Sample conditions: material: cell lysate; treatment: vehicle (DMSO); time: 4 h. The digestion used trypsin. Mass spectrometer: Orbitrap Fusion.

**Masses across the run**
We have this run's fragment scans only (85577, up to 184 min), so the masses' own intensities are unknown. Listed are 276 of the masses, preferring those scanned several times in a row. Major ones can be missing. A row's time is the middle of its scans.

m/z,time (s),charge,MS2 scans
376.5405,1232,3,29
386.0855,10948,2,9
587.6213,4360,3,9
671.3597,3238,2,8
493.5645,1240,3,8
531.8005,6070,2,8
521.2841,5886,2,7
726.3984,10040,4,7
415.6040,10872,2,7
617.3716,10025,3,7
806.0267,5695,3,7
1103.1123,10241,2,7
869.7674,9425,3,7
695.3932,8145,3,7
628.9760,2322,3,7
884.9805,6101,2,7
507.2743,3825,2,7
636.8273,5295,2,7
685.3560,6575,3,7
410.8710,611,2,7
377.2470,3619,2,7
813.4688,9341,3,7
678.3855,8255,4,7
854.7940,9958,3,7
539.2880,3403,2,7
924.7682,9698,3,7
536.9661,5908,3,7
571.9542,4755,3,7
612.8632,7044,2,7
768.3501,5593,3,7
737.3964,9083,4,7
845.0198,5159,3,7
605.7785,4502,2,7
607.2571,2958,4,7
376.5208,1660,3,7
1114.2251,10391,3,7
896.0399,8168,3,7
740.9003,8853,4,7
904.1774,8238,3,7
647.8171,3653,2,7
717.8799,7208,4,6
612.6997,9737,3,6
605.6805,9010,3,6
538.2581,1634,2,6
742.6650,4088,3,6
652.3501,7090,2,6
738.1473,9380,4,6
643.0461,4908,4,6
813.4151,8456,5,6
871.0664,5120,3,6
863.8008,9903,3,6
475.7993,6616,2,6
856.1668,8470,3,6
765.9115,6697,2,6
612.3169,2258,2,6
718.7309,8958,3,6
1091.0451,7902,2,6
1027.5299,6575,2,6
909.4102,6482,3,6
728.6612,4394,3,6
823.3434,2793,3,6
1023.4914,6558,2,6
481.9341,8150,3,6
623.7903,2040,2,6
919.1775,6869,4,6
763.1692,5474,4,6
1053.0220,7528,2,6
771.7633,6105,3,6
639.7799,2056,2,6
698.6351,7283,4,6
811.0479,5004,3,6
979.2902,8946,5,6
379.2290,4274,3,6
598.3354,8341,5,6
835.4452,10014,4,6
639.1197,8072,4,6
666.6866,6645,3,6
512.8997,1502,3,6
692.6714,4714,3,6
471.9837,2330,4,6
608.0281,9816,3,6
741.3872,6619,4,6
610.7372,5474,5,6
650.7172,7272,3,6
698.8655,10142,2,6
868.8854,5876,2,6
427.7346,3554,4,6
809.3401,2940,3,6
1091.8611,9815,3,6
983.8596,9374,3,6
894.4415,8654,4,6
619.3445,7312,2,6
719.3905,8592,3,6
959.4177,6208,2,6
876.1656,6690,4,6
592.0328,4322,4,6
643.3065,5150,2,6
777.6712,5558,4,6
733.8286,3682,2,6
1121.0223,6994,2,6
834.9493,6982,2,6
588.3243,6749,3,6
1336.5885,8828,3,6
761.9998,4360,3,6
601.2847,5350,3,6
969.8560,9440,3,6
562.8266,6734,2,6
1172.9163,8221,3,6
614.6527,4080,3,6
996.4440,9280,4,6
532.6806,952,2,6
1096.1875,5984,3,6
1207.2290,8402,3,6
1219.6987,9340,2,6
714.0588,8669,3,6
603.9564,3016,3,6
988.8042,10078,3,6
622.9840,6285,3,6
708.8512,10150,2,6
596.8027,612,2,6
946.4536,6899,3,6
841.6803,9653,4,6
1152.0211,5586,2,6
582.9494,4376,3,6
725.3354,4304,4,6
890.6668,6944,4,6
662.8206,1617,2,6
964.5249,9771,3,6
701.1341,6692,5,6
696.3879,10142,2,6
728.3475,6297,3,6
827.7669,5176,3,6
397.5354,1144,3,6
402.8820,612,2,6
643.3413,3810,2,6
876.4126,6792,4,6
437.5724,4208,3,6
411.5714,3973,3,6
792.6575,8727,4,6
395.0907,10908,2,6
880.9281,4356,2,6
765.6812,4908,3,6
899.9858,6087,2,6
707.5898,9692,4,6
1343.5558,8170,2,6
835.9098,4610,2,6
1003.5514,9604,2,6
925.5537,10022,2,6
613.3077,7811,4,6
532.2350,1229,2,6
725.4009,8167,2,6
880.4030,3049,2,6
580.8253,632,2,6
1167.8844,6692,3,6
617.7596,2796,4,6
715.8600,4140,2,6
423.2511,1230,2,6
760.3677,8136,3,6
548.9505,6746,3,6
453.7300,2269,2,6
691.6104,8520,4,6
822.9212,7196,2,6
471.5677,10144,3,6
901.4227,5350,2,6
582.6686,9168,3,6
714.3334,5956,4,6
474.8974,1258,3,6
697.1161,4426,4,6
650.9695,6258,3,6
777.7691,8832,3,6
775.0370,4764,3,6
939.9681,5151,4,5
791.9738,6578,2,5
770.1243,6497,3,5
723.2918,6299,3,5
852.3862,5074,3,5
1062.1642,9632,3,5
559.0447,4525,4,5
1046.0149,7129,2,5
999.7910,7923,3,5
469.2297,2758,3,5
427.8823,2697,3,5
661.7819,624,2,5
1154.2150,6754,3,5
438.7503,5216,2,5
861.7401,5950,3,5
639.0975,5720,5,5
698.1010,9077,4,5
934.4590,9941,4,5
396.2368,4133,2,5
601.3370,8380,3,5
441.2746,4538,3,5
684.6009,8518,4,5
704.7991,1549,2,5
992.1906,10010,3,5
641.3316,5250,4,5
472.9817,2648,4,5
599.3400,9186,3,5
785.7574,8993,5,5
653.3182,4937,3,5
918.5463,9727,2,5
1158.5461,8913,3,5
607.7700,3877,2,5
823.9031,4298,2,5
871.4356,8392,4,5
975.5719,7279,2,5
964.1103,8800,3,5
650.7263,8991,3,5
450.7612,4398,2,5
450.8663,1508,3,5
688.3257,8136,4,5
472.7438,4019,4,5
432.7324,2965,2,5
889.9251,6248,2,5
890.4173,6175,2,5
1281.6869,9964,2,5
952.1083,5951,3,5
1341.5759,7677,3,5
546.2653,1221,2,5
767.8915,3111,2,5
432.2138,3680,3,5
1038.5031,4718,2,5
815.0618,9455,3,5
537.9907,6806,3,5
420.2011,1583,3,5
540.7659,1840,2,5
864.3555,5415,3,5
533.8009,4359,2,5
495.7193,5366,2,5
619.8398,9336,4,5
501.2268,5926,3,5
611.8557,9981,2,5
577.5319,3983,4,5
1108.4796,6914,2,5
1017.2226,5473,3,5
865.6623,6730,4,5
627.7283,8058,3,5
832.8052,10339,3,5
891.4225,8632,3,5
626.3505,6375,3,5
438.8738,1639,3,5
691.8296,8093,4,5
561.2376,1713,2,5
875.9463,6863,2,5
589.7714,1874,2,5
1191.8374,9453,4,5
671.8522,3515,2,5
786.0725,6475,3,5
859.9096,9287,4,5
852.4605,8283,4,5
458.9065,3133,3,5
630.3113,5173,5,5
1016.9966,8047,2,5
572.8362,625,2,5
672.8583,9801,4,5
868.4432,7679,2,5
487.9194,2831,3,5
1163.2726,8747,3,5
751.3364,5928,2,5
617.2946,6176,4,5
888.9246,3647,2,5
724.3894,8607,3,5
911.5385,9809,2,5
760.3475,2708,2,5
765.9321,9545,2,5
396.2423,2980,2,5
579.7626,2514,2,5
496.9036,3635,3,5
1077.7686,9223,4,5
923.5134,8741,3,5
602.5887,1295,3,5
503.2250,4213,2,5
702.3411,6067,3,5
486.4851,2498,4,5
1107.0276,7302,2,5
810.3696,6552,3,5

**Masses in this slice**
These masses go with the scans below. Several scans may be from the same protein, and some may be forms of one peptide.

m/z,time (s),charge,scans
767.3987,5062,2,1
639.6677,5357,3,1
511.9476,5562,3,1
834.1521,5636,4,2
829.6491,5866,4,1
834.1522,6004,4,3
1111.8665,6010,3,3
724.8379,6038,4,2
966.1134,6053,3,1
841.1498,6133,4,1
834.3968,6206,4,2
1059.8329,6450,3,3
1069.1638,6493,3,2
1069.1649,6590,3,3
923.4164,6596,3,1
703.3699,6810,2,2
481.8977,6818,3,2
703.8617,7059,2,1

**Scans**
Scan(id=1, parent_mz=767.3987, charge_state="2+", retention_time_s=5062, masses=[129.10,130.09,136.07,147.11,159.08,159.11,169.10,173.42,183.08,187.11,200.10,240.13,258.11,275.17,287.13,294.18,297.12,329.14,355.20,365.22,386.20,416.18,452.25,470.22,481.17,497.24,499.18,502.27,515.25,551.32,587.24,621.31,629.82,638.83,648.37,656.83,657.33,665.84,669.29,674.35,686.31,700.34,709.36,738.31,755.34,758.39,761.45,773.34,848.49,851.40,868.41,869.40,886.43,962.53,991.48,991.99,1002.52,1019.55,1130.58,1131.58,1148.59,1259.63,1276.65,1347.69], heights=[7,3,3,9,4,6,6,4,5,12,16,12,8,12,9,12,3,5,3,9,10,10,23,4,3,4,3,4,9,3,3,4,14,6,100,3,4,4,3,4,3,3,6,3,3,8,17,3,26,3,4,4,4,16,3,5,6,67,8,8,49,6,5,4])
Putative peptide: VSAQEGNSLPVSAFK 99%
Protein: Pyruvate synthase (nifJ, C0D1Y1, [Clostridium] asparagiforme)
Identified fragments: 129.10 y1-H2O | 130.09 y1-NH3 | 147.11 y1 | 159.08 int SA | 159.11 a2 | 169.10 b2-H2O | 187.11 b2 | 200.10 int AQ | 240.13 b3-H2O | 258.11 int QE | 287.13 int SAQ | 294.18 y2 | 329.14 int AQE | 355.20 int PVSA | 365.22 y3 | 386.20 b4 | 416.18 int SAQE | 452.25 y4 | 497.24 b5-H2O | 502.27 int PVSAF | 515.25 b5 | 551.32 y5 | 629.82 y12-H2O 2+ | 638.83 y12 2+ | 648.37 y6 | 665.84 y13-NH3 2+ | 669.29 b7-NH3 | 674.35 y13 2+ | 686.31 b7 | 758.39 p-H2O 2+ | 761.45 y7 | 773.34 b8 | 848.49 y8 | 868.41 b9-H2O | 869.40 b9-NH3 | 886.43 b9 | 962.53 y9 | 1002.52 y10-NH3 | 1019.55 y10 | 1130.58 y11-H2O | 1131.58 y11-H2O isotope | 1148.59 y11 | 1259.63 y12-NH3 | 1276.65 y12 | 1347.69 y13

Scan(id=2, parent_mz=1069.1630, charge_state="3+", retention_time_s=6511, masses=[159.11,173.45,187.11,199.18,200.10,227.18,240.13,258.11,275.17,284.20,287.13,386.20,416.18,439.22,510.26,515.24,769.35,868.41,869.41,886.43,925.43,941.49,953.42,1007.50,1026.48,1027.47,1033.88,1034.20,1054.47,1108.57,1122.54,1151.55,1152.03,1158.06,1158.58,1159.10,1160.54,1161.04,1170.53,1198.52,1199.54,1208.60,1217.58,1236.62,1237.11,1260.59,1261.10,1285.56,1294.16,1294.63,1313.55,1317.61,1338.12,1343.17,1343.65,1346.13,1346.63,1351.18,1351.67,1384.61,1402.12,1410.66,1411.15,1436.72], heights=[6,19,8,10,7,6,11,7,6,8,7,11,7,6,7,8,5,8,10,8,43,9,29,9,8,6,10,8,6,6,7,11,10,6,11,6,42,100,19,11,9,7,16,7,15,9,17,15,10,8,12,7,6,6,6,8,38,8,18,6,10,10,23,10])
Putative peptide: VSAQEGNSLPVS(fo)AFKDYVDGSTPSGSSAYEK 30%
Protein: Pyruvate synthase (nifJ, C0D1Y1, [Clostridium] asparagiforme), if the peptide is right
Identified fragments: 159.11 a2 | 187.11 b2 | 240.13 b3-H2O | 287.13 int SAQ | 386.20 b4 | 416.18 int SAQE | 439.22 y3 | 510.26 y4 | 515.24 b5 | 868.41 b9-H2O | 869.41 b9-NH3 | 886.43 b9 | 925.43 y9 | 1026.48 y10 | 1152.03 y22-NH3 2+ | 1160.54 y22 2+ | 1161.04 y22 2+ isotope | 1170.53 y12 | 1260.59 y24 2+ | 1261.10 y24 2+ isotope | 1285.56 y13 | 1317.61 y25 2+ | 1346.13 y26 2+ | 1384.61 y14 | 1402.12 y27-NH3 2+ | 1410.66 y27 2+ | 1411.15 y27 2+ isotope

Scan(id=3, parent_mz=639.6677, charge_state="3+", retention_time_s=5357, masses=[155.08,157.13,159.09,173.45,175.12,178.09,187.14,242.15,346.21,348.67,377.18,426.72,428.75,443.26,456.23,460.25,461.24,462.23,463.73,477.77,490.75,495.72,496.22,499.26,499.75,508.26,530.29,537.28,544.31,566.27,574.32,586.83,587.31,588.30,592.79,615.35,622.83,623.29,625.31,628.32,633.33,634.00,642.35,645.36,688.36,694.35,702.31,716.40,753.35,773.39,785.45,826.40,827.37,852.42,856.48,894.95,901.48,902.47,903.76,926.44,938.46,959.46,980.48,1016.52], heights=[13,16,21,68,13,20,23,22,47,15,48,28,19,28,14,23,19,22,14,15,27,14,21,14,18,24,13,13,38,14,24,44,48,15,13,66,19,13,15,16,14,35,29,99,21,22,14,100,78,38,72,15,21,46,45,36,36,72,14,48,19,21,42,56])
Putative peptide: KGEDIVMKNWAAIDAGAK 99%
Protein: Pyruvate synthase (nifJ, C0D1Y1, [Clostridium] asparagiforme)
Identified fragments: 159.09 Imm-W | 346.21 y4 | 461.24 y5 | 499.26 b9-H2O 2+ | 499.75 b9-NH3 2+ | 508.26 b9 2+ | 574.32 y6 | 592.79 b10-NH3 2+ | 628.32 y7-NH3 | 634.00 p-NH3 3+ | 642.35 b6 | 645.36 y7 | 716.40 y8 | 773.39 b7 | 894.95 y17 2+ | 901.48 b8 | 902.47 y9 | 1016.52 y10

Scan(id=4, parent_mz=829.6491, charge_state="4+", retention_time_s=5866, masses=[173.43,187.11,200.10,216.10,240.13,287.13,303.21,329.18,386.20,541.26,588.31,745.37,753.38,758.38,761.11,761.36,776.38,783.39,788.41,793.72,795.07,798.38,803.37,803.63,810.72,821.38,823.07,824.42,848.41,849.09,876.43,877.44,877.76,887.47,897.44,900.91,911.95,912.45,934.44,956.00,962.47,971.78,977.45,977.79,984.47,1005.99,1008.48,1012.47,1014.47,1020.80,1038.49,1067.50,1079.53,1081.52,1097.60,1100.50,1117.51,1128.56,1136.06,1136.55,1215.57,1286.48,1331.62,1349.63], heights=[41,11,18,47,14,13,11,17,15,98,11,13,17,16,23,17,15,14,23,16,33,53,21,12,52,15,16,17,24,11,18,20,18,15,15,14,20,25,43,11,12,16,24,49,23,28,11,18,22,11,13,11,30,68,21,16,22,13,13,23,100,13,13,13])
Putative peptide: VSAQEGNSLPVSAFKDYVD(-h2o)GSTPSGSSAYEKR 15%; alternatively VSAQEGNSLPVSAFKD(-h2o)YVDGSTPSGSSAYEKR 15%
Protein: Pyruvate synthase (nifJ, C0D1Y1, [Clostridium] asparagiforme), if the peptide is right
Identified fragments for the first candidate: 187.11 b2 | 200.10 int AQ | 240.13 b3-H2O | 287.13 int SAQ | 303.21 y2 | 386.20 b4 | 541.26 y10 2+ | 753.38 y6 | 758.38 b15 2+ | 810.72 y23 3+ | 848.41 y24 3+ | 877.44 y25 3+ | 897.44 y8 | 900.91 y17 2+ | 934.44 y27 3+ | 977.45 y28 3+ | 977.79 y28 3+ isotope | 984.47 y9 | 1038.49 y19 2+ | 1067.50 b21 2+ | 1081.52 y10 | 1117.51 y21 2+ | 1215.57 y23 2+

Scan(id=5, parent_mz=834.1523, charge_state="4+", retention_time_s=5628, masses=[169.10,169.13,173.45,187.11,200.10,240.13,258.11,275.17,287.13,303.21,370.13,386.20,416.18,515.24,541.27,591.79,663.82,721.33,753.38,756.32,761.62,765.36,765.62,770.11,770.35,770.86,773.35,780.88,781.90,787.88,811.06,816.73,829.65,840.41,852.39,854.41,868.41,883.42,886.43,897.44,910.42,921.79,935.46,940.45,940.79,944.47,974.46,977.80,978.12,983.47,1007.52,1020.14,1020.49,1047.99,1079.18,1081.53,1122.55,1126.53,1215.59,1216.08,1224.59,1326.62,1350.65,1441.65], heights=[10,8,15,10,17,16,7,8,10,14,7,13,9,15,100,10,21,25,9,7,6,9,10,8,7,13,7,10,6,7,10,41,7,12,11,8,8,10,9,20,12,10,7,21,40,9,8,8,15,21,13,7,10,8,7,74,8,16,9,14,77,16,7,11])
Relative to scan 1, this peptide measures about 1799.80 Da heavier. Recurring here: scan 1's b2, b4, b5, b8 and b9.
Putative peptide: VSAQEGNSLPVSAFKDYVDGSTPSGSSAYEKR 99%
Protein: Pyruvate synthase (nifJ, C0D1Y1, [Clostridium] asparagiforme)
Identified fragments: 169.10 b2-H2O | 187.11 b2 | 200.10 int AQ | 240.13 b3-H2O | 258.11 int QE | 287.13 int SAQ | 303.21 y2 | 386.20 b4 | 416.18 int SAQE | 515.24 b5 | 541.27 y10 2+ | 591.79 y11 2+ | 663.82 y13 2+ | 721.33 y14 2+ | 753.38 y6 | 756.32 b8-NH3 | 770.86 y15 2+ | 773.35 b8 | 816.73 y23 3+ | 829.65 p-H2O 4+ | 840.41 y7 | 852.39 y16 2+ | 854.41 y24 3+ | 868.41 b9-H2O | 883.42 y25 3+ | 886.43 b9 | 897.44 y8 | 940.45 y27 3+ | 940.79 y27 3+ isotope | 983.47 b10 | 1081.53 y10 | 1126.53 y21 2+ | 1215.59 y23-H2O 2+ | 1216.08 y23-NH3 2+ | 1224.59 y23 2+ | 1326.62 y13 | 1441.65 y14

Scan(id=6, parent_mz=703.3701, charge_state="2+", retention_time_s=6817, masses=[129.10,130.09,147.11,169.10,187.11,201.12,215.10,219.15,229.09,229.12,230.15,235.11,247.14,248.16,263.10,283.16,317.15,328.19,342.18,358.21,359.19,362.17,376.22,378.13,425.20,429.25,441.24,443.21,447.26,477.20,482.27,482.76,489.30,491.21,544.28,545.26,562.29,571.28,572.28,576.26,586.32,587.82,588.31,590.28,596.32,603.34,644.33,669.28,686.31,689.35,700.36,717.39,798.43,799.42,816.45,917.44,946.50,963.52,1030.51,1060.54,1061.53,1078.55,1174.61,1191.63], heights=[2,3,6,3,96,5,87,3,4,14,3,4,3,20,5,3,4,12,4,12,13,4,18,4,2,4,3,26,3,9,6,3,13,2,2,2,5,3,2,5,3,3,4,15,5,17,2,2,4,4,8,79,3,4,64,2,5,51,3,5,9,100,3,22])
Putative peptide: DVIDFVNNIQTK 99%
Protein: Pyruvate synthase (nifJ, C0D1Y1, [Clostridium] asparagiforme)
Identified fragments: 129.10 y1-H2O | 130.09 y1-NH3 | 147.11 y1 | 187.11 a2 | 201.12 int ID-CO | 215.10 b2 | 219.15 int FV-CO | 229.09 int NN | 229.12 int ID | 230.15 y2-H2O | 235.11 int DF-CO | 247.14 int FV | 248.16 y2 | 263.10 int DF | 328.19 b3 | 342.18 int NNI | 358.21 y3-H2O | 359.19 y6 2+ | 362.17 int DFV | 376.22 y3 | 425.20 b4-H2O | 441.24 int VNNI | 443.21 b4 | 482.27 y8 2+ | 489.30 y4 | 562.29 a5 | 572.28 b5-H2O | 586.32 y5-NH3 | 590.28 b5 | 596.32 y10 2+ | 603.34 y5 | 689.35 b6 | 700.36 y6-NH3 | 717.39 y6 | 799.42 y7-NH3 | 816.45 y7 | 917.44 b8 | 946.50 y8-NH3 | 963.52 y8 | 1030.51 b9 | 1060.54 y9-H2O | 1061.53 y9-NH3 | 1078.55 y9 | 1174.61 y10-NH3 | 1191.63 y10

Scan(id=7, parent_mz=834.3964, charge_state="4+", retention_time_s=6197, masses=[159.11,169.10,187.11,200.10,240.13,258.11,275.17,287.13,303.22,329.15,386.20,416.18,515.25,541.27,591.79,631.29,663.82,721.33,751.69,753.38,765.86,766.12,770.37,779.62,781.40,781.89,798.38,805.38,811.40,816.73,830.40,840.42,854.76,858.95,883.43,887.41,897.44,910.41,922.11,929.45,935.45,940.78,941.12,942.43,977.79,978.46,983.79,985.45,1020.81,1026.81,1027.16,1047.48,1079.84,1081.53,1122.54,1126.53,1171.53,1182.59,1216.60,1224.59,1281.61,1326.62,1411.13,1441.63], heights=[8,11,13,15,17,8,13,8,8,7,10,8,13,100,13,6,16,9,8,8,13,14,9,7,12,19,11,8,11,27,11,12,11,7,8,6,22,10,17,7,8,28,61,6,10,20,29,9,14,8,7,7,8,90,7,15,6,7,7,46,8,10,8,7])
Compared with scan 5, this peptide measures about 0.98 Da heavier. The peaks in common include that scan's y11 2+, y13, y13 2+, y14 2+, y21 2+, y23 2+, y23 3+ and y25 3+. Moved by the same mass, divided by the ion's charge: scan 5's b9 to 887.41, y27 3+ to 940.78.
Putative peptide: VSAQEGN(deam)SLPVSAFKDYVDGSTPSGSSAYEKR 80%
Protein: Pyruvate synthase (nifJ, C0D1Y1, [Clostridium] asparagiforme), if the peptide is right
Identified fragments: 159.11 a2 | 169.10 b2-H2O | 187.11 b2 | 200.10 int AQ | 240.13 b3-H2O | 258.11 int QE | 287.13 int SAQ | 303.22 y2 | 329.15 int AQE | 386.20 b4 | 416.18 int SAQE | 515.25 b5 | 541.27 y10 2+ | 591.79 y11 2+ | 663.82 y13 2+ | 721.33 y14 2+ | 753.38 y6 | 816.73 y23 3+ | 840.42 y7 | 883.43 y25 3+ | 887.41 b9 | 897.44 y8 | 940.78 y27 3+ | 941.12 y27 3+ isotope | 983.79 y28 3+ | 1047.48 y19 2+ | 1081.53 y10 | 1126.53 y21 2+ | 1224.59 y23 2+ | 1326.62 y13

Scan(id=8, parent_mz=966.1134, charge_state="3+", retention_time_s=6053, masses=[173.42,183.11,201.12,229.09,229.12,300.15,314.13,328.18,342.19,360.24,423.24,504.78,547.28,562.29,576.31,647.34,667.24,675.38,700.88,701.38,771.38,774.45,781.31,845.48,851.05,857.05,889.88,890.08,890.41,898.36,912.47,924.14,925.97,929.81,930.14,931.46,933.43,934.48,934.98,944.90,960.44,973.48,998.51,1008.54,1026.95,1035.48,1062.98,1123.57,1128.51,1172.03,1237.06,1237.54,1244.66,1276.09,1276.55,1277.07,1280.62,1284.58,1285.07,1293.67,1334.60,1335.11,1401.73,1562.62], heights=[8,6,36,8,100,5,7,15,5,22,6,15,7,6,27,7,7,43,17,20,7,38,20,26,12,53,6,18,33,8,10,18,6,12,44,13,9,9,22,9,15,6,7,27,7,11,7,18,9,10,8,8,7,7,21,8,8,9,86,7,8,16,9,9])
Putative peptide: VEVPESWKNC[+58.0055]EDEGLDYAVVTDGRK 90%
Protein: Pyruvate synthase (nifJ, C0D1Y1, [Clostridium] asparagiforme)
Identified fragments: 201.12 a2 | 229.12 b2 | 300.15 int EGL | 314.13 int PES | 328.18 b3 | 360.24 y3 | 423.24 y8 2+ | 504.78 y9 2+ | 562.29 y10 2+ | 576.31 y5 | 647.34 y12 2+ | 675.38 y6 | 774.45 y7 | 845.48 y8 | 857.05 y22 3+ | 944.90 b16 2+ | 960.44 p-NH3 3+ | 1008.54 y9 | 1026.95 y18-NH3 2+ | 1035.48 y18 2+ | 1123.57 y10 | 1128.51 y19 2+ | 1172.03 y20 2+ | 1276.09 y22-H2O 2+ | 1276.55 y22-NH3 2+ | 1285.07 y22 2+ | 1293.67 y12 | 1334.60 y23 2+ | 1335.11 y23 2+ isotope

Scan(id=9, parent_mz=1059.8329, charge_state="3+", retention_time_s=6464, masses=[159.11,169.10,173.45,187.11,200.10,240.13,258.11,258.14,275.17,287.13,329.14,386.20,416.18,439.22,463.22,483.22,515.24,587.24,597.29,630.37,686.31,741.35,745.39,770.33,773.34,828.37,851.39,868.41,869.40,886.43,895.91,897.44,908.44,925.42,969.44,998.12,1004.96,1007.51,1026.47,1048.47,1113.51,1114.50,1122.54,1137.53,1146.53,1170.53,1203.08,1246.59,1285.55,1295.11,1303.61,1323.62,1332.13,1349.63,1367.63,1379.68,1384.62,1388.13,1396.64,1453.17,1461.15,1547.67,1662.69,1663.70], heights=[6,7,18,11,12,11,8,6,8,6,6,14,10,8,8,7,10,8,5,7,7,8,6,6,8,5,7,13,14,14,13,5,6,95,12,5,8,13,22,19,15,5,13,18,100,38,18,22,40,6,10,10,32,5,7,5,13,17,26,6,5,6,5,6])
Against scan 5, the neutral mass is about 156.10 Da lighter. The peaks in common include that scan's b2, b4, b5, b8 and b9. Shifted by that mass, divided by the ion's charge: that scan's y6 to 597.29 (y5 here), y8 to 741.35 (y7 here), y10 to 925.42 (y9 here), y10 2+ to 463.22 (y9 2+ here), y13 to 1170.53 (y12 here).
Putative peptide: VSAQEGNSLPVSAFKDYVDGSTPSGSSAYEK 99%
Protein: Pyruvate synthase (nifJ, C0D1Y1, [Clostridium] asparagiforme)
Identified fragments: 159.11 a2 | 169.10 b2-H2O | 187.11 b2 | 200.10 int AQ | 240.13 b3-H2O | 258.11 int QE | 258.14 b3 | 287.13 int SAQ | 329.14 int AQE | 386.20 b4 | 416.18 int SAQE | 439.22 y3 | 463.22 y9 2+ | 515.24 b5 | 597.29 y5 | 686.31 b7 | 741.35 y7 | 773.34 b8 | 828.37 y8 | 868.41 b9-H2O | 869.40 b9-NH3 | 886.43 b9 | 895.91 y17 2+ | 897.44 b17 2+ | 925.42 y9 | 969.44 y18 2+ | 1004.96 y19 2+ | 1026.47 y10 | 1048.47 y20 2+ | 1113.51 y11 | 1137.53 y22-H2O 2+ | 1146.53 y22 2+ | 1170.53 y12 | 1203.08 y23 2+ | 1246.59 y24 2+ | 1285.55 y13 | 1295.11 y25-NH3 2+ | 1303.61 y25 2+ | 1323.62 y26-NH3 2+ | 1332.13 y26 2+ | 1384.62 y14 | 1388.13 y27-NH3 2+ | 1396.64 y27 2+ | 1547.67 y15

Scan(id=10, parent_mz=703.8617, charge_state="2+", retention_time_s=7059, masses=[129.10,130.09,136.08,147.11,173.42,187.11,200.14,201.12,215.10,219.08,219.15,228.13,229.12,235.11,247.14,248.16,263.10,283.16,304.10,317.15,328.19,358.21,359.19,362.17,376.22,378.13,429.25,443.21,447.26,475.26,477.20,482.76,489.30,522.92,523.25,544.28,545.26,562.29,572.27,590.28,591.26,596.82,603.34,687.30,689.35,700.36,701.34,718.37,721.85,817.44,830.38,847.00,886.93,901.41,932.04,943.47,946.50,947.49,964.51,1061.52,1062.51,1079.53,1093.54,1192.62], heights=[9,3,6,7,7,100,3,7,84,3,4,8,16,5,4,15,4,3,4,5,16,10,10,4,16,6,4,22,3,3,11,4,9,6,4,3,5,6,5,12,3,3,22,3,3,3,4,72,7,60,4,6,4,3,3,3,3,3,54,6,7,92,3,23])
Against scan 6, this peptide measures about 0.98 Da heavier. Shared peaks include scan 6's b4, b5, b6, y1, y2, y3, y4 and y5. Shifted by that mass, divided by the ion's charge: that scan's y6 to 718.37, y7 to 817.44, y8 to 964.51, y8 2+ to 482.76, y9 to 1079.53.
Putative peptide: DVIDFVN(deam)NIQTK 98%
Protein: Pyruvate synthase (nifJ, C0D1Y1, [Clostridium] asparagiforme)
Identified fragments: 129.10 y1-H2O | 130.09 y1-NH3 | 147.11 y1 | 187.11 a2 | 200.14 int NI-CO | 201.12 int ID-CO | 215.10 b2 | 219.15 int FV-CO | 228.13 int NI | 229.12 int ID | 235.11 int DF-CO | 247.14 int FV | 248.16 y2 | 263.10 int DF | 328.19 b3 | 358.21 y3-H2O | 359.19 y3-NH3 | 362.17 int DFV | 376.22 y3 | 443.21 b4 | 475.26 int VIDF | 477.20 int DFVN(deam) | 482.76 y8 2+ | 489.30 y4 | 562.29 a5 | 572.27 b5-H2O | 590.28 b5 | 596.82 y10 2+ | 603.34 y5 | 689.35 b6 | 700.36 y6-H2O | 701.34 y6-NH3 | 718.37 y6 | 817.44 y7 | 946.50 y8-H2O | 947.49 y8-NH3 | 964.51 y8 | 1061.52 y9-H2O | 1062.51 y9-NH3 | 1079.53 y9 | 1192.62 y10

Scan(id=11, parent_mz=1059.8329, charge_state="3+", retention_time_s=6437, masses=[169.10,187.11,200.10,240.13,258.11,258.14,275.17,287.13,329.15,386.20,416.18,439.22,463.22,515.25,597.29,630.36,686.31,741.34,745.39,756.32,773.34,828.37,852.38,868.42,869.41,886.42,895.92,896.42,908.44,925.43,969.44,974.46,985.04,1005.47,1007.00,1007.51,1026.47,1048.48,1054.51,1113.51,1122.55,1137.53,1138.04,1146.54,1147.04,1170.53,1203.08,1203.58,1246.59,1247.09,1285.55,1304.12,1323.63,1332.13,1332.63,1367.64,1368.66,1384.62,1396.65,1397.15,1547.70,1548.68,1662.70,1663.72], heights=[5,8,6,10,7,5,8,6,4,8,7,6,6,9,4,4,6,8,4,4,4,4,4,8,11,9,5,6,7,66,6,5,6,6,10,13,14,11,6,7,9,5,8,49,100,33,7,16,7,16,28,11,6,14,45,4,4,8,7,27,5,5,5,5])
The same precursor as scan 9 and at about the same time. Shared peaks include scan 9's y17 2+, y18 2+, y20 2+, y22 2+, y23 2+, y24 2+, y26 2+ and y27 2+.
Putative peptide: VSAQEGNSLPVSAFKDYVDGSTPSGSSAYEK 99%
Protein: Pyruvate synthase (nifJ, C0D1Y1, [Clostridium] asparagiforme)
Identified fragments: 169.10 b2-H2O | 187.11 b2 | 200.10 int AQ | 240.13 b3-H2O | 258.11 int QE | 258.14 b3 | 287.13 int SAQ | 329.15 int AQE | 386.20 b4 | 416.18 int SAQE | 439.22 y3 | 463.22 y9 2+ | 515.25 b5 | 597.29 y5 | 630.36 int PVSAFK | 686.31 b7 | 741.34 y7 | 756.32 b8-NH3 | 773.34 b8 | 828.37 y8 | 868.42 b9-H2O | 869.41 b9-NH3 | 886.42 b9 | 895.92 y17 2+ | 896.42 y17 2+ isotope | 925.43 y9 | 969.44 y18 2+ | 1026.47 y10 | 1048.48 y20 2+ | 1113.51 y11 | 1137.53 y22-H2O 2+ | 1138.04 y22-NH3 2+ | 1146.54 y22 2+ | 1147.04 y22 2+ isotope | 1170.53 y12 | 1203.08 y23 2+ | 1203.58 y23 2+ isotope | 1246.59 y24 2+ | 1247.09 y24 2+ isotope | 1285.55 y13 | 1323.63 y26-NH3 2+ | 1332.13 y26 2+ | 1384.62 y14 | 1396.65 y27 2+ | 1547.70 y15 | 1662.70 y16

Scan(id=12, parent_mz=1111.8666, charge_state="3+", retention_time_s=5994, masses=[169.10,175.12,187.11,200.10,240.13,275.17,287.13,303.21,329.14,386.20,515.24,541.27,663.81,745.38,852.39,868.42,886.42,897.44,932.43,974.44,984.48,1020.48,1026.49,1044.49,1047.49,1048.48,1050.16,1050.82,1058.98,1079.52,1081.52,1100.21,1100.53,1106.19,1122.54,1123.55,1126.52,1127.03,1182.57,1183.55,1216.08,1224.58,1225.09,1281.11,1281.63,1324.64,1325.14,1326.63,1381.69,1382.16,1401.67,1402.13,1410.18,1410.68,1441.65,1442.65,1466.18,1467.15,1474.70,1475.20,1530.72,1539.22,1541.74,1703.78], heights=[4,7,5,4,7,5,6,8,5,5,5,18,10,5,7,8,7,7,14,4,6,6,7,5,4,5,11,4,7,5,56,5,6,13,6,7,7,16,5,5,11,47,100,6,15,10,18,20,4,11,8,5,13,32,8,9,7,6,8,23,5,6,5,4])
The same neutral mass as scan 5, at another charge, but 6 min later. The peaks in common include scan 5's y10, y10 2+, y13, y13 2+, y14, y16 2+, y21 2+ and y23 2+.
Putative peptide: VSAQEGNSLPVSAFKDYVDGSTPSGSSAYEKR 99%
Protein: Pyruvate synthase (nifJ, C0D1Y1, [Clostridium] asparagiforme)
Identified fragments: 169.10 b2-H2O | 175.12 y1 | 187.11 b2 | 200.10 int AQ | 240.13 b3-H2O | 287.13 int SAQ | 303.21 y2 | 329.14 int AQE | 386.20 b4 | 515.24 b5 | 541.27 y10 2+ | 663.81 y13 2+ | 852.39 y16 2+ | 868.42 b9-H2O | 886.42 b9 | 897.44 y8 | 984.48 y9 | 1047.49 y19 2+ | 1081.52 y10 | 1106.19 p-NH3 3+ | 1126.52 y21 2+ | 1127.03 b22 2+ | 1182.57 y11 | 1216.08 y23-NH3 2+ | 1224.58 y23 2+ | 1225.09 y23 2+ isotope | 1281.11 y24 2+ | 1324.64 y25 2+ | 1325.14 y25 2+ isotope | 1326.63 y13 | 1401.67 y27-NH3 2+ | 1410.18 y27 2+ | 1410.68 y27 2+ isotope | 1441.65 y14 | 1442.65 b29-H2O 2+ | 1466.18 y28-NH3 2+ | 1474.70 y28 2+ | 1475.20 y28 2+ isotope | 1703.78 y16

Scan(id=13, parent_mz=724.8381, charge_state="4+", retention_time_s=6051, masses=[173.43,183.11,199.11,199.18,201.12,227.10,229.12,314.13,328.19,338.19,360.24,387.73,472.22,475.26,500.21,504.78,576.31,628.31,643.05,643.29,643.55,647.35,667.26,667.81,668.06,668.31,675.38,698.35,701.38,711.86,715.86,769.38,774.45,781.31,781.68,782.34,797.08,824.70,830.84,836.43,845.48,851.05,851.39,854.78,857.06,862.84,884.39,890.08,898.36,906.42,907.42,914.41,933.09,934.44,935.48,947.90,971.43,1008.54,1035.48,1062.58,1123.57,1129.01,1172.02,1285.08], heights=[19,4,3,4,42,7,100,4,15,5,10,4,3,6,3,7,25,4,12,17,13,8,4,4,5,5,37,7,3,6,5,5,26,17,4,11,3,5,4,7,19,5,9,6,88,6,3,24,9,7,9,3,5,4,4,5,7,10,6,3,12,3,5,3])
Same neutral mass as scan 8, at another charge and at about the same time. Recurring here: scan 8's y9, y9 2+, y10, y12 2+, y18 2+, y20 2+, y22 2+ and y22 3+.
Putative peptide: VEVPESWKNC[+58.0055]EDEGLDYAVVTDGRK 90%
Protein: Pyruvate synthase (nifJ, C0D1Y1, [Clostridium] asparagiforme)
Identified fragments: 199.11 int PE-CO | 201.12 a2 | 227.10 int PE | 229.12 b2 | 314.13 int PES | 328.19 b3 | 338.19 y6 2+ | 360.24 y3 | 387.73 y7 2+ | 475.26 y4 | 500.21 int PESW | 504.78 y9 2+ | 576.31 y5 | 628.31 int PESWK | 643.05 y22 4+ | 643.29 y22 4+ isotope | 643.55 y22 4+ 2nd isotope | 647.35 y12 2+ | 667.81 y23 4+ | 668.06 y23 4+ isotope | 668.31 y23 4+ 2nd isotope | 675.38 y6 | 711.86 y13 2+ | 769.38 y14 2+ | 774.45 y7 | 824.70 y21 3+ | 830.84 b14 2+ | 845.48 y8 | 857.06 y22 3+ | 890.08 y23 3+ | 914.41 y16 2+ | 933.09 y24 3+ | 971.43 y17 2+ | 1008.54 y9 | 1035.48 y18 2+ | 1123.57 y10 | 1172.02 y20 2+ | 1285.08 y22 2+

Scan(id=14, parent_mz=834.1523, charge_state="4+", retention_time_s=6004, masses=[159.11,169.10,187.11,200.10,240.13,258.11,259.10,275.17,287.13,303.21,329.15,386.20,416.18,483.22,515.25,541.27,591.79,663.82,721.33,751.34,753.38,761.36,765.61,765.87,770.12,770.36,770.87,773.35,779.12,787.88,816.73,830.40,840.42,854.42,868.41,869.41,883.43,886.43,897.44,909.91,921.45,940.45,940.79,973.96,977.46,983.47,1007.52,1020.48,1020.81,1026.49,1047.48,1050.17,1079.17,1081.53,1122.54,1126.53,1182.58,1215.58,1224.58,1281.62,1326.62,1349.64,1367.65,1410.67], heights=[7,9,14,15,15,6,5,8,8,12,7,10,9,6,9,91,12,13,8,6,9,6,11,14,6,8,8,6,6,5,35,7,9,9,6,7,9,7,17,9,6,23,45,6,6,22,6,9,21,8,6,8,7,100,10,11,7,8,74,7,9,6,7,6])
Same precursor as scan 5, but 6 min later. Recurring here: scan 5's y14 2+, y15 2+, y21 2+, y23 2+, y23 3+, y24 3+, y25 3+ and y27 3+.
Putative peptide: VSAQEGNSLPVSAFKDYVDGSTPSGSSAYEKR 99%
Protein: Pyruvate synthase (nifJ, C0D1Y1, [Clostridium] asparagiforme)
Identified fragments: 159.11 a2 | 169.10 b2-H2O | 187.11 b2 | 200.10 int AQ | 240.13 b3-H2O | 258.11 int QE | 259.10 int GNS | 287.13 int SAQ | 303.21 y2 | 329.15 int AQE | 386.20 b4 | 416.18 int SAQE | 515.25 b5 | 541.27 y10 2+ | 591.79 y11 2+ | 663.82 y13 2+ | 721.33 y14 2+ | 751.34 y21 3+ | 753.38 y6 | 770.87 y15 2+ | 773.35 b8 | 816.73 y23 3+ | 840.42 y7 | 854.42 y24 3+ | 868.41 b9-H2O | 869.41 b9-H2O isotope | 883.43 y25 3+ | 886.43 b9 | 897.44 y8 | 909.91 y17 2+ | 921.45 y26 3+ | 940.45 y27 3+ | 940.79 y27 3+ isotope | 973.96 y18 2+ | 983.47 b10 | 1047.48 y19 2+ | 1081.53 y10 | 1126.53 y21 2+ | 1182.58 y11 | 1215.58 y23-H2O 2+ | 1224.58 y23 2+ | 1326.62 y13

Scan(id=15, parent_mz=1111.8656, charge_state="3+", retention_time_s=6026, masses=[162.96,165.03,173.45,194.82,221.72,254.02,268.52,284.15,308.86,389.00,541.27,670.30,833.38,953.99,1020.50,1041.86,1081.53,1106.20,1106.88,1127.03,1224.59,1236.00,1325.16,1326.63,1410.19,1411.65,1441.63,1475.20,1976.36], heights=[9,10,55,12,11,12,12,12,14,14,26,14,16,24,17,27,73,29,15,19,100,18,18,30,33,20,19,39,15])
The same precursor as scan 12. Recurring here: scan 12's b22 2+, y10, y10 2+, y13, y14, y23 2+ and y27 2+.
Putative peptide: VSAQEGNSLPVSAFKDYVDGSTPSGSSAYEKR 60%
Protein: Pyruvate synthase (nifJ, C0D1Y1, [Clostridium] asparagiforme), if the peptide is right
Identified fragments: 541.27 y10 2+ | 1081.53 y10 | 1106.20 p-NH3 3+ | 1127.03 b22 2+ | 1224.59 y23 2+ | 1326.63 y13 | 1410.19 y27 2+ | 1441.63 y14

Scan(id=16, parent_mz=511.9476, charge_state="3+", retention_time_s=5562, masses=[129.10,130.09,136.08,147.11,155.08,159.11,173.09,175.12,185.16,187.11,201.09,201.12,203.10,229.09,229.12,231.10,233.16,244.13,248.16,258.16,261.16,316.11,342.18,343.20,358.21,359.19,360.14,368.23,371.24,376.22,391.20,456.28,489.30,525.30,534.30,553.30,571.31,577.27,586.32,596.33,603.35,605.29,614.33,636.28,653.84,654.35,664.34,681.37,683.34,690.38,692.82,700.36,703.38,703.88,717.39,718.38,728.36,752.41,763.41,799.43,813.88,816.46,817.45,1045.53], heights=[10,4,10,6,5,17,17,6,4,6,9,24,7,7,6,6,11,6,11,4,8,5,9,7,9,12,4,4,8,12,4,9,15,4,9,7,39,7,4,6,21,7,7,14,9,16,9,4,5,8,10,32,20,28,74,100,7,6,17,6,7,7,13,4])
Against scan 6, the neutral mass is about 128.10 Da heavier. The peaks in common include scan 6's y2, y3, y4, y5, y6, y6 2+, y7 and y10 2+. Shifted by that mass: that scan's b2 to 343.20 (b3 here), b3 to 456.28 (b4 here), b4 to 571.31 (b5 here), b5 to 718.38 (b6 here), b6 to 817.45 (b7 here).
Putative peptide: KDVIDFVNNIQTK 99%
Protein: Pyruvate synthase (nifJ, C0D1Y1, [Clostridium] asparagiforme)
Identified fragments: 129.10 y1-H2O | 130.09 y1-NH3 | 147.11 y1 | 201.12 int ID-CO | 229.09 int NN | 229.12 int ID | 244.13 b2 | 248.16 y2 | 342.18 int NNI | 343.20 b3 | 358.21 y3-H2O | 359.19 y6 2+ | 376.22 y3 | 456.28 b4 | 489.30 y4 | 553.30 b5-H2O | 571.31 b5 | 586.32 y5-NH3 | 596.33 y10 2+ | 603.35 y5 | 690.38 a6 | 700.36 b6-H2O | 703.38 y12 2+ | 703.88 y12 2+ isotope | 717.39 y6 | 718.38 b6 | 799.43 b7-H2O | 816.46 y7 | 817.45 b7 | 1045.53 b9

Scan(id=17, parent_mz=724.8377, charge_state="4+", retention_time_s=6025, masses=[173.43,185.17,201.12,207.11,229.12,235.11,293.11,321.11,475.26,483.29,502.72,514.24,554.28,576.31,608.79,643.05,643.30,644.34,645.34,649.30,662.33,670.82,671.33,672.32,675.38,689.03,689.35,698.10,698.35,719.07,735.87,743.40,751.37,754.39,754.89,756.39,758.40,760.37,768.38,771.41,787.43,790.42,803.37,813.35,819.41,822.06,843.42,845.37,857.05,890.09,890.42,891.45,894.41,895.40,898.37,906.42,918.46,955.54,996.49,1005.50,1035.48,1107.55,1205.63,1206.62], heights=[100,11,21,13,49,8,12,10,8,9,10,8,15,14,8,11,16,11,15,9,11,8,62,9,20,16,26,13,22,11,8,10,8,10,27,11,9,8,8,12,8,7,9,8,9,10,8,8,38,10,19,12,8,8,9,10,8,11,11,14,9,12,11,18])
Same precursor as scan 13 and at about the same time. Shared peaks include scan 13's b2, y4, y5, y6, y18 2+, y22 3+, y22 4+ and y23 3+.
Putative peptide: VEVPESWKNC[+58.0055]EDEGLDYAVVTDGRK 90%
Protein: Pyruvate synthase (nifJ, C0D1Y1, [Clostridium] asparagiforme)
Identified fragments: 201.12 a2 | 229.12 b2 | 475.26 y4 | 554.28 b5 | 576.31 y5 | 643.05 y22 4+ | 643.30 y22 4+ isotope | 675.38 y6 | 760.37 y14-H2O 2+ | 857.05 y22 3+ | 890.09 y23 3+ | 890.42 y23 3+ isotope | 1035.48 y18 2+

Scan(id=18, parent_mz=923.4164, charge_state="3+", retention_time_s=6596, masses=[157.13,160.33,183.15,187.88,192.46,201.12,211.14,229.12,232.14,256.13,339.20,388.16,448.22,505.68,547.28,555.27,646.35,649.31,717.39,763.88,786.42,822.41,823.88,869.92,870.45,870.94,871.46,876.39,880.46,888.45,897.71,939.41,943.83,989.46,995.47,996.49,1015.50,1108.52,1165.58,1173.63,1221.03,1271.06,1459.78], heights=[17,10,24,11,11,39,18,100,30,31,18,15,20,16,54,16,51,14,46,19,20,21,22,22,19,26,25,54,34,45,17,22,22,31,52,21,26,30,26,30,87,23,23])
Against scan 8, the neutral mass is about 128.09 Da lighter. Recurring here: that scan's b2. Moved by the same mass: that scan's y3 to 232.14 (y2 here), y5 to 448.22 (y4 here), y6 to 547.28 (y5 here), y7 to 646.35 (y6 here), y8 to 717.39 (y7 here).
Putative peptide: VEVPESWKNC[+58.0055]EDEGLDYAVVTDGR 90%
Protein: Pyruvate synthase (nifJ, C0D1Y1, [Clostridium] asparagiforme)
Identified fragments: 201.12 a2 | 229.12 b2 | 232.14 y2 | 448.22 y4 | 547.28 y5 | 646.35 y6 | 717.39 y7 | 880.46 y8 | 995.47 y9 | 1165.58 y11 | 1221.03 y21 2+

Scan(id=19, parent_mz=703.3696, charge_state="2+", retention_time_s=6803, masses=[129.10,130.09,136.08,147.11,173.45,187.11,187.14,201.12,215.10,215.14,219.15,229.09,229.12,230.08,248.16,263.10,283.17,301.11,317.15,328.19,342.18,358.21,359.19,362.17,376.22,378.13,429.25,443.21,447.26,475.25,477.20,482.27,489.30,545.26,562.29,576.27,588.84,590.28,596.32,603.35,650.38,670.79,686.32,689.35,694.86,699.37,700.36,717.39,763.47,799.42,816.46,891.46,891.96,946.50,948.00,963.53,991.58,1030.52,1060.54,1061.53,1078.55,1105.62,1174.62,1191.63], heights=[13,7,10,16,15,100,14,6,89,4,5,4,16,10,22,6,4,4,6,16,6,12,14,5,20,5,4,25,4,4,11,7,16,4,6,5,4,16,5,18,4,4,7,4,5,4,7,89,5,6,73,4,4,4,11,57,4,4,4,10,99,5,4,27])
Same precursor as scan 6 and at about the same time. Recurring here: scan 6's y6, y6 2+, y7, y8, y8 2+, y9, y10 and y10 2+.
Putative peptide: DVIDFVNNIQTK 99%
Protein: Pyruvate synthase (nifJ, C0D1Y1, [Clostridium] asparagiforme)
Identified fragments: 129.10 y1-H2O | 130.09 y1-NH3 | 147.11 y1 | 187.11 a2 | 201.12 int ID-CO | 215.10 b2 | 229.09 int NN | 229.12 int ID | 248.16 y2 | 263.10 int DF | 328.19 b3 | 342.18 int NNI | 358.21 y3-H2O | 359.19 y6 2+ | 362.17 int DFV | 376.22 y3 | 443.21 b4 | 482.27 y8 2+ | 489.30 y4 | 562.29 a5 | 590.28 b5 | 596.32 y10 2+ | 603.35 y5 | 689.35 b6 | 694.86 p-NH3 2+ | 700.36 y6-NH3 | 717.39 y6 | 816.46 y7 | 946.50 y8-NH3 | 963.53 y8 | 1030.52 b9 | 1060.54 y9-H2O | 1061.53 y9-NH3 | 1078.55 y9 | 1191.63 y10

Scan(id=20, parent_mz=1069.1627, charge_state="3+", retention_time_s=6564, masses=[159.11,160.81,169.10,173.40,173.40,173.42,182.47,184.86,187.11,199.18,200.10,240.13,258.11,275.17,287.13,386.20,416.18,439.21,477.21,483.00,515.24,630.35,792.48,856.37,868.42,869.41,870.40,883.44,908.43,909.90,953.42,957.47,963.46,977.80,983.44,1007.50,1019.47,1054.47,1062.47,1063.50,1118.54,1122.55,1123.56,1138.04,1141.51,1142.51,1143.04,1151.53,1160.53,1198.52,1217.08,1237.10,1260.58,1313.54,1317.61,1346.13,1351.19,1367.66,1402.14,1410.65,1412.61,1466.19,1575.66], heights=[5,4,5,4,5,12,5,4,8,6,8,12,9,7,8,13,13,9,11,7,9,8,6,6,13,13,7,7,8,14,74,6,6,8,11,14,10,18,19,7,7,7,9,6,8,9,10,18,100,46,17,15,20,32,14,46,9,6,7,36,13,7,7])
Putative peptide: VSAQEGNSLPVSAFKDYVDGSTPSGSS(fo)AYEK 30%; alternatively VSAQEGNSLPVSAFKDYVDGSTPSGS(fo)SAYEK 30%; alternatively VSAQEGNSLPVSAFKDYVDGSTPS(fo)GSSAYEK 30%
Protein: Pyruvate synthase (nifJ, C0D1Y1, [Clostridium] asparagiforme)
Identified fragments for the first candidate: 159.11 a2 | 169.10 b2-H2O | 187.11 b2 | 200.10 int AQ | 240.13 b3-H2O | 258.11 int QE | 287.13 int SAQ | 386.20 b4 | 416.18 int SAQE | 439.21 y3 | 477.21 y9 2+ | 515.24 b5 | 856.37 y8 | 868.42 b9-H2O | 869.41 b9-NH3 | 909.90 y17 2+ | 953.42 y9 | 983.44 y18 2+ | 1054.47 y10 | 1062.47 y20 2+ | 1063.50 p-NH3 3+ | 1118.54 b22-NH3 2+ | 1141.51 y11 | 1142.51 y11 isotope | 1151.53 y22-H2O 2+ | 1160.53 y22 2+ | 1198.52 y12 | 1217.08 y23 2+ | 1260.58 y24 2+ | 1313.54 y13 | 1317.61 y25 2+ | 1346.13 y26 2+ | 1402.14 y27-NH3 2+ | 1410.65 y27 2+ | 1412.61 y14 | 1575.66 y15

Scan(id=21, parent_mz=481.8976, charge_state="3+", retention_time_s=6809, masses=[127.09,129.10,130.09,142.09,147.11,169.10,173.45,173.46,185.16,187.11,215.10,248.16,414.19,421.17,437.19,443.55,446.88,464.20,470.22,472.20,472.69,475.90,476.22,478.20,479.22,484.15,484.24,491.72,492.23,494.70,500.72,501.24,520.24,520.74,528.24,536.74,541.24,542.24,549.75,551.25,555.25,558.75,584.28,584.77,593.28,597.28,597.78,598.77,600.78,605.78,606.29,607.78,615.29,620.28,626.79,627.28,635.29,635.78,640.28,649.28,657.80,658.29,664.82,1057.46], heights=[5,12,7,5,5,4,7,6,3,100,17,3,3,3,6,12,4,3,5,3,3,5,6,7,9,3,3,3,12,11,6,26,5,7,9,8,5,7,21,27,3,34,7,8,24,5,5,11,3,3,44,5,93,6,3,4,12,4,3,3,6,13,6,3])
Putative peptide: DVIDFVNNIQTK + a calcium ion in place of two protons (+37.947 Da) (site open) 30%
Protein: Pyruvate synthase (nifJ, C0D1Y1, [Clostridium] asparagiforme), if the peptide is right
Identified fragments: 129.10 y1-H2O | 130.09 y1-NH3 | 147.11 y1 | 187.11 a2 | 215.10 b2 | 248.16 y2 | 443.55 y11 3+ | 475.90 p-H2O 3+ | 476.22 p-NH3 3+ | 549.75 y9-H2O 2+ | 558.75 y9 2+ | 606.29 y10-H2O 2+ | 615.29 y10 2+ | 664.82 y11 2+

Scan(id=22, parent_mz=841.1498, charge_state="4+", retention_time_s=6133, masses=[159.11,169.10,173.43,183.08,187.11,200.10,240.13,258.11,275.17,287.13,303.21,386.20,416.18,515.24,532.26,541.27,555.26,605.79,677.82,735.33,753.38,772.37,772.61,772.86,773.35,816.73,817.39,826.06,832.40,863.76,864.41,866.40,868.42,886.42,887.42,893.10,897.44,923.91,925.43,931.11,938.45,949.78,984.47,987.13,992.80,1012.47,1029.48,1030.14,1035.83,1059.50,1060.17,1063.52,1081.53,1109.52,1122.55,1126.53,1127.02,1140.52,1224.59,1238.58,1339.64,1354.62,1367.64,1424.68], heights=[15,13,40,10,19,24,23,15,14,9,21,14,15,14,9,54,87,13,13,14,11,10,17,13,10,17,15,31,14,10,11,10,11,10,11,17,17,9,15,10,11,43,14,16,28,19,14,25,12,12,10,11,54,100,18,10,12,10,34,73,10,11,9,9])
Relative to scan 5, this peptide measures about 27.99 Da heavier. The peaks in common include scan 5's b2, b4, b5, b8, b9, y2 and y6. Moved by the same mass, divided by the ion's charge: scan 5's y7 to 868.42, y8 to 925.43, y10 to 1109.52, y10 2+ to 555.26, y11 2+ to 605.79.
Putative peptide: VSAQEGNSLPVSAFKDYVDGSTPSGS(fo)SAYEKR 55%; alternatively VSAQEGNSLPVSAFKDYVDGSTPS(fo)GSSAYEKR 10%; alternatively VSAQEGNSLPVSAFKDYVDGST(fo)PSGSSAYEKR 10%; alternatively VSAQEGNSLPVSAFKDYVDGSTPSGSS(fo)AYEKR 5%
Protein: Pyruvate synthase (nifJ, C0D1Y1, [Clostridium] asparagiforme)
Identified fragments for the first candidate: 159.11 a2 | 169.10 b2-H2O | 187.11 b2 | 200.10 int AQ | 240.13 b3-H2O | 258.11 int QE | 287.13 int SAQ | 303.21 y2 | 386.20 b4 | 416.18 int SAQE | 515.24 b5 | 555.26 y10 2+ | 605.79 y11 2+ | 677.82 y13 2+ | 735.33 y14 2+ | 753.38 y6 | 773.35 b8 | 826.06 y23 3+ | 863.76 y24 3+ | 866.40 y16 2+ | 868.42 y7 | 886.42 b9 | 887.42 b9 isotope | 897.44 b17 2+ | 923.91 y17 2+ | 925.43 y8 | 938.45 b18-NH3 2+ | 949.78 y27 3+ | 992.80 y28 3+ | 1012.47 y9 | 1109.52 y10 | 1127.02 b22 2+ | 1140.52 y21 2+ | 1238.58 y23 2+ | 1354.62 y13

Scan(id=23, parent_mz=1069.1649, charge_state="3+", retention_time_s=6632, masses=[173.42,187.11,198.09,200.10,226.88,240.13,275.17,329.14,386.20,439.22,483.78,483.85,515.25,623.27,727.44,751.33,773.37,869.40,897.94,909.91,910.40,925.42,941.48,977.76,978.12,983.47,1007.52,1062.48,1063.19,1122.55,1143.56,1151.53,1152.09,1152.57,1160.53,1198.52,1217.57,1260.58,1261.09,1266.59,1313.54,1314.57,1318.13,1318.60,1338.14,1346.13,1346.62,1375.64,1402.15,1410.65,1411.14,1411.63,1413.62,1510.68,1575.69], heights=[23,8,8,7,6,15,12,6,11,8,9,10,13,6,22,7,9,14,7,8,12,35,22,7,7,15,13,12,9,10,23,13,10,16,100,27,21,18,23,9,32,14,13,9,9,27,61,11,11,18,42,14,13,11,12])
Putative peptide: VSAQEGNSLPVSAFKDYVDGS(fo)TPSGSSAYEK 30%; alternatively VSAQEGNSLPVSAFKDYVDGST(fo)PSGSSAYEK 10%
Protein: Pyruvate synthase (nifJ, C0D1Y1, [Clostridium] asparagiforme), if the peptide is right
Identified fragments for the first candidate: 187.11 b2 | 200.10 int AQ | 240.13 b3-H2O | 329.14 int AQE | 386.20 b4 | 439.22 y3 | 515.25 b5 | 869.40 b9-NH3 | 909.91 y17 2+ | 910.40 y17 2+ isotope | 925.42 y9 | 983.47 b10 | 1062.48 y20 2+ | 1151.53 y22-H2O 2+ | 1152.57 b12-NH3 | 1160.53 y22 2+ | 1198.52 y12 | 1260.58 y24 2+ | 1313.54 y13 | 1346.13 y26 2+ | 1346.62 y26 2+ isotope | 1375.64 b28-NH3 2+ | 1402.15 y27-NH3 2+ | 1410.65 y27 2+ | 1411.14 y27 2+ isotope | 1575.69 y15

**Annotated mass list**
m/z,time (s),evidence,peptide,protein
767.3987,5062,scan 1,VSAQEGNSLPVSAFK,nifJ
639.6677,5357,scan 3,KGEDIVMKNWAAIDAGAK,nifJ
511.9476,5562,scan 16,KDVIDFVNNIQTK,nifJ
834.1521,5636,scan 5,VSAQEGNSLPVSAFKDYVDGSTPSGSSAYEKR,nifJ
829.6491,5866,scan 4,VSAQEGNSLPVSAFKDYVD(-h2o)GSTPSGSSAYEKR (only a guess),"nifJ, if the peptide is right"
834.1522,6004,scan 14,VSAQEGNSLPVSAFKDYVDGSTPSGSSAYEKR,nifJ
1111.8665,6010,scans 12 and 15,VSAQEGNSLPVSAFKDYVDGSTPSGSSAYEKR,nifJ
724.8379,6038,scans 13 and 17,VEVPESWKNC[+58.0055]EDEGLDYAVVTDGRK,nifJ
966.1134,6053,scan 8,VEVPESWKNC[+58.0055]EDEGLDYAVVTDGRK,nifJ
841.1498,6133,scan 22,VSAQEGNSLPVSAFKDYVDGSTPSGS(fo)SAYEKR (site uncertain),nifJ
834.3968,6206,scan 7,VSAQEGN(deam)SLPVSAFKDYVDGSTPSGSSAYEKR (uncertain),"nifJ, if the peptide is right"
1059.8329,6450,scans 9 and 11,VSAQEGNSLPVSAFKDYVDGSTPSGSSAYEK,nifJ
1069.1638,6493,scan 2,VSAQEGNSLPVS(fo)AFKDYVDGSTPSGSSAYEK (only a guess),"nifJ, if the peptide is right"
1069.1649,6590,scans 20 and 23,VSAQEGNSLPVSAFKDYVDGSTPSGSS(fo)AYEK (site uncertain),nifJ
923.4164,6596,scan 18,VEVPESWKNC[+58.0055]EDEGLDYAVVTDGR,nifJ
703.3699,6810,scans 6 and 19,DVIDFVNNIQTK,nifJ
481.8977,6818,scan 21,DVIDFVNNIQTK + a calcium ion in place of two protons (+37.947 Da) (site open) (only a guess),"nifJ, if the peptide is right"
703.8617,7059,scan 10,DVIDFVN(deam)NIQTK,nifJ

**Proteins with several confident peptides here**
- Scans 1, 3, 5, 6, 8, 9, 10, 11, 12, 13, 14, 16, 17, 18, 19, 20 and 22: 8 peptides of Pyruvate synthase (nifJ, C0D1Y1, [Clostridium] asparagiforme). These scans cover residues 128-145 and 150-218 of its 716 residues. Scans 2, 4, 7, 15, 21 and 23 may belong here too.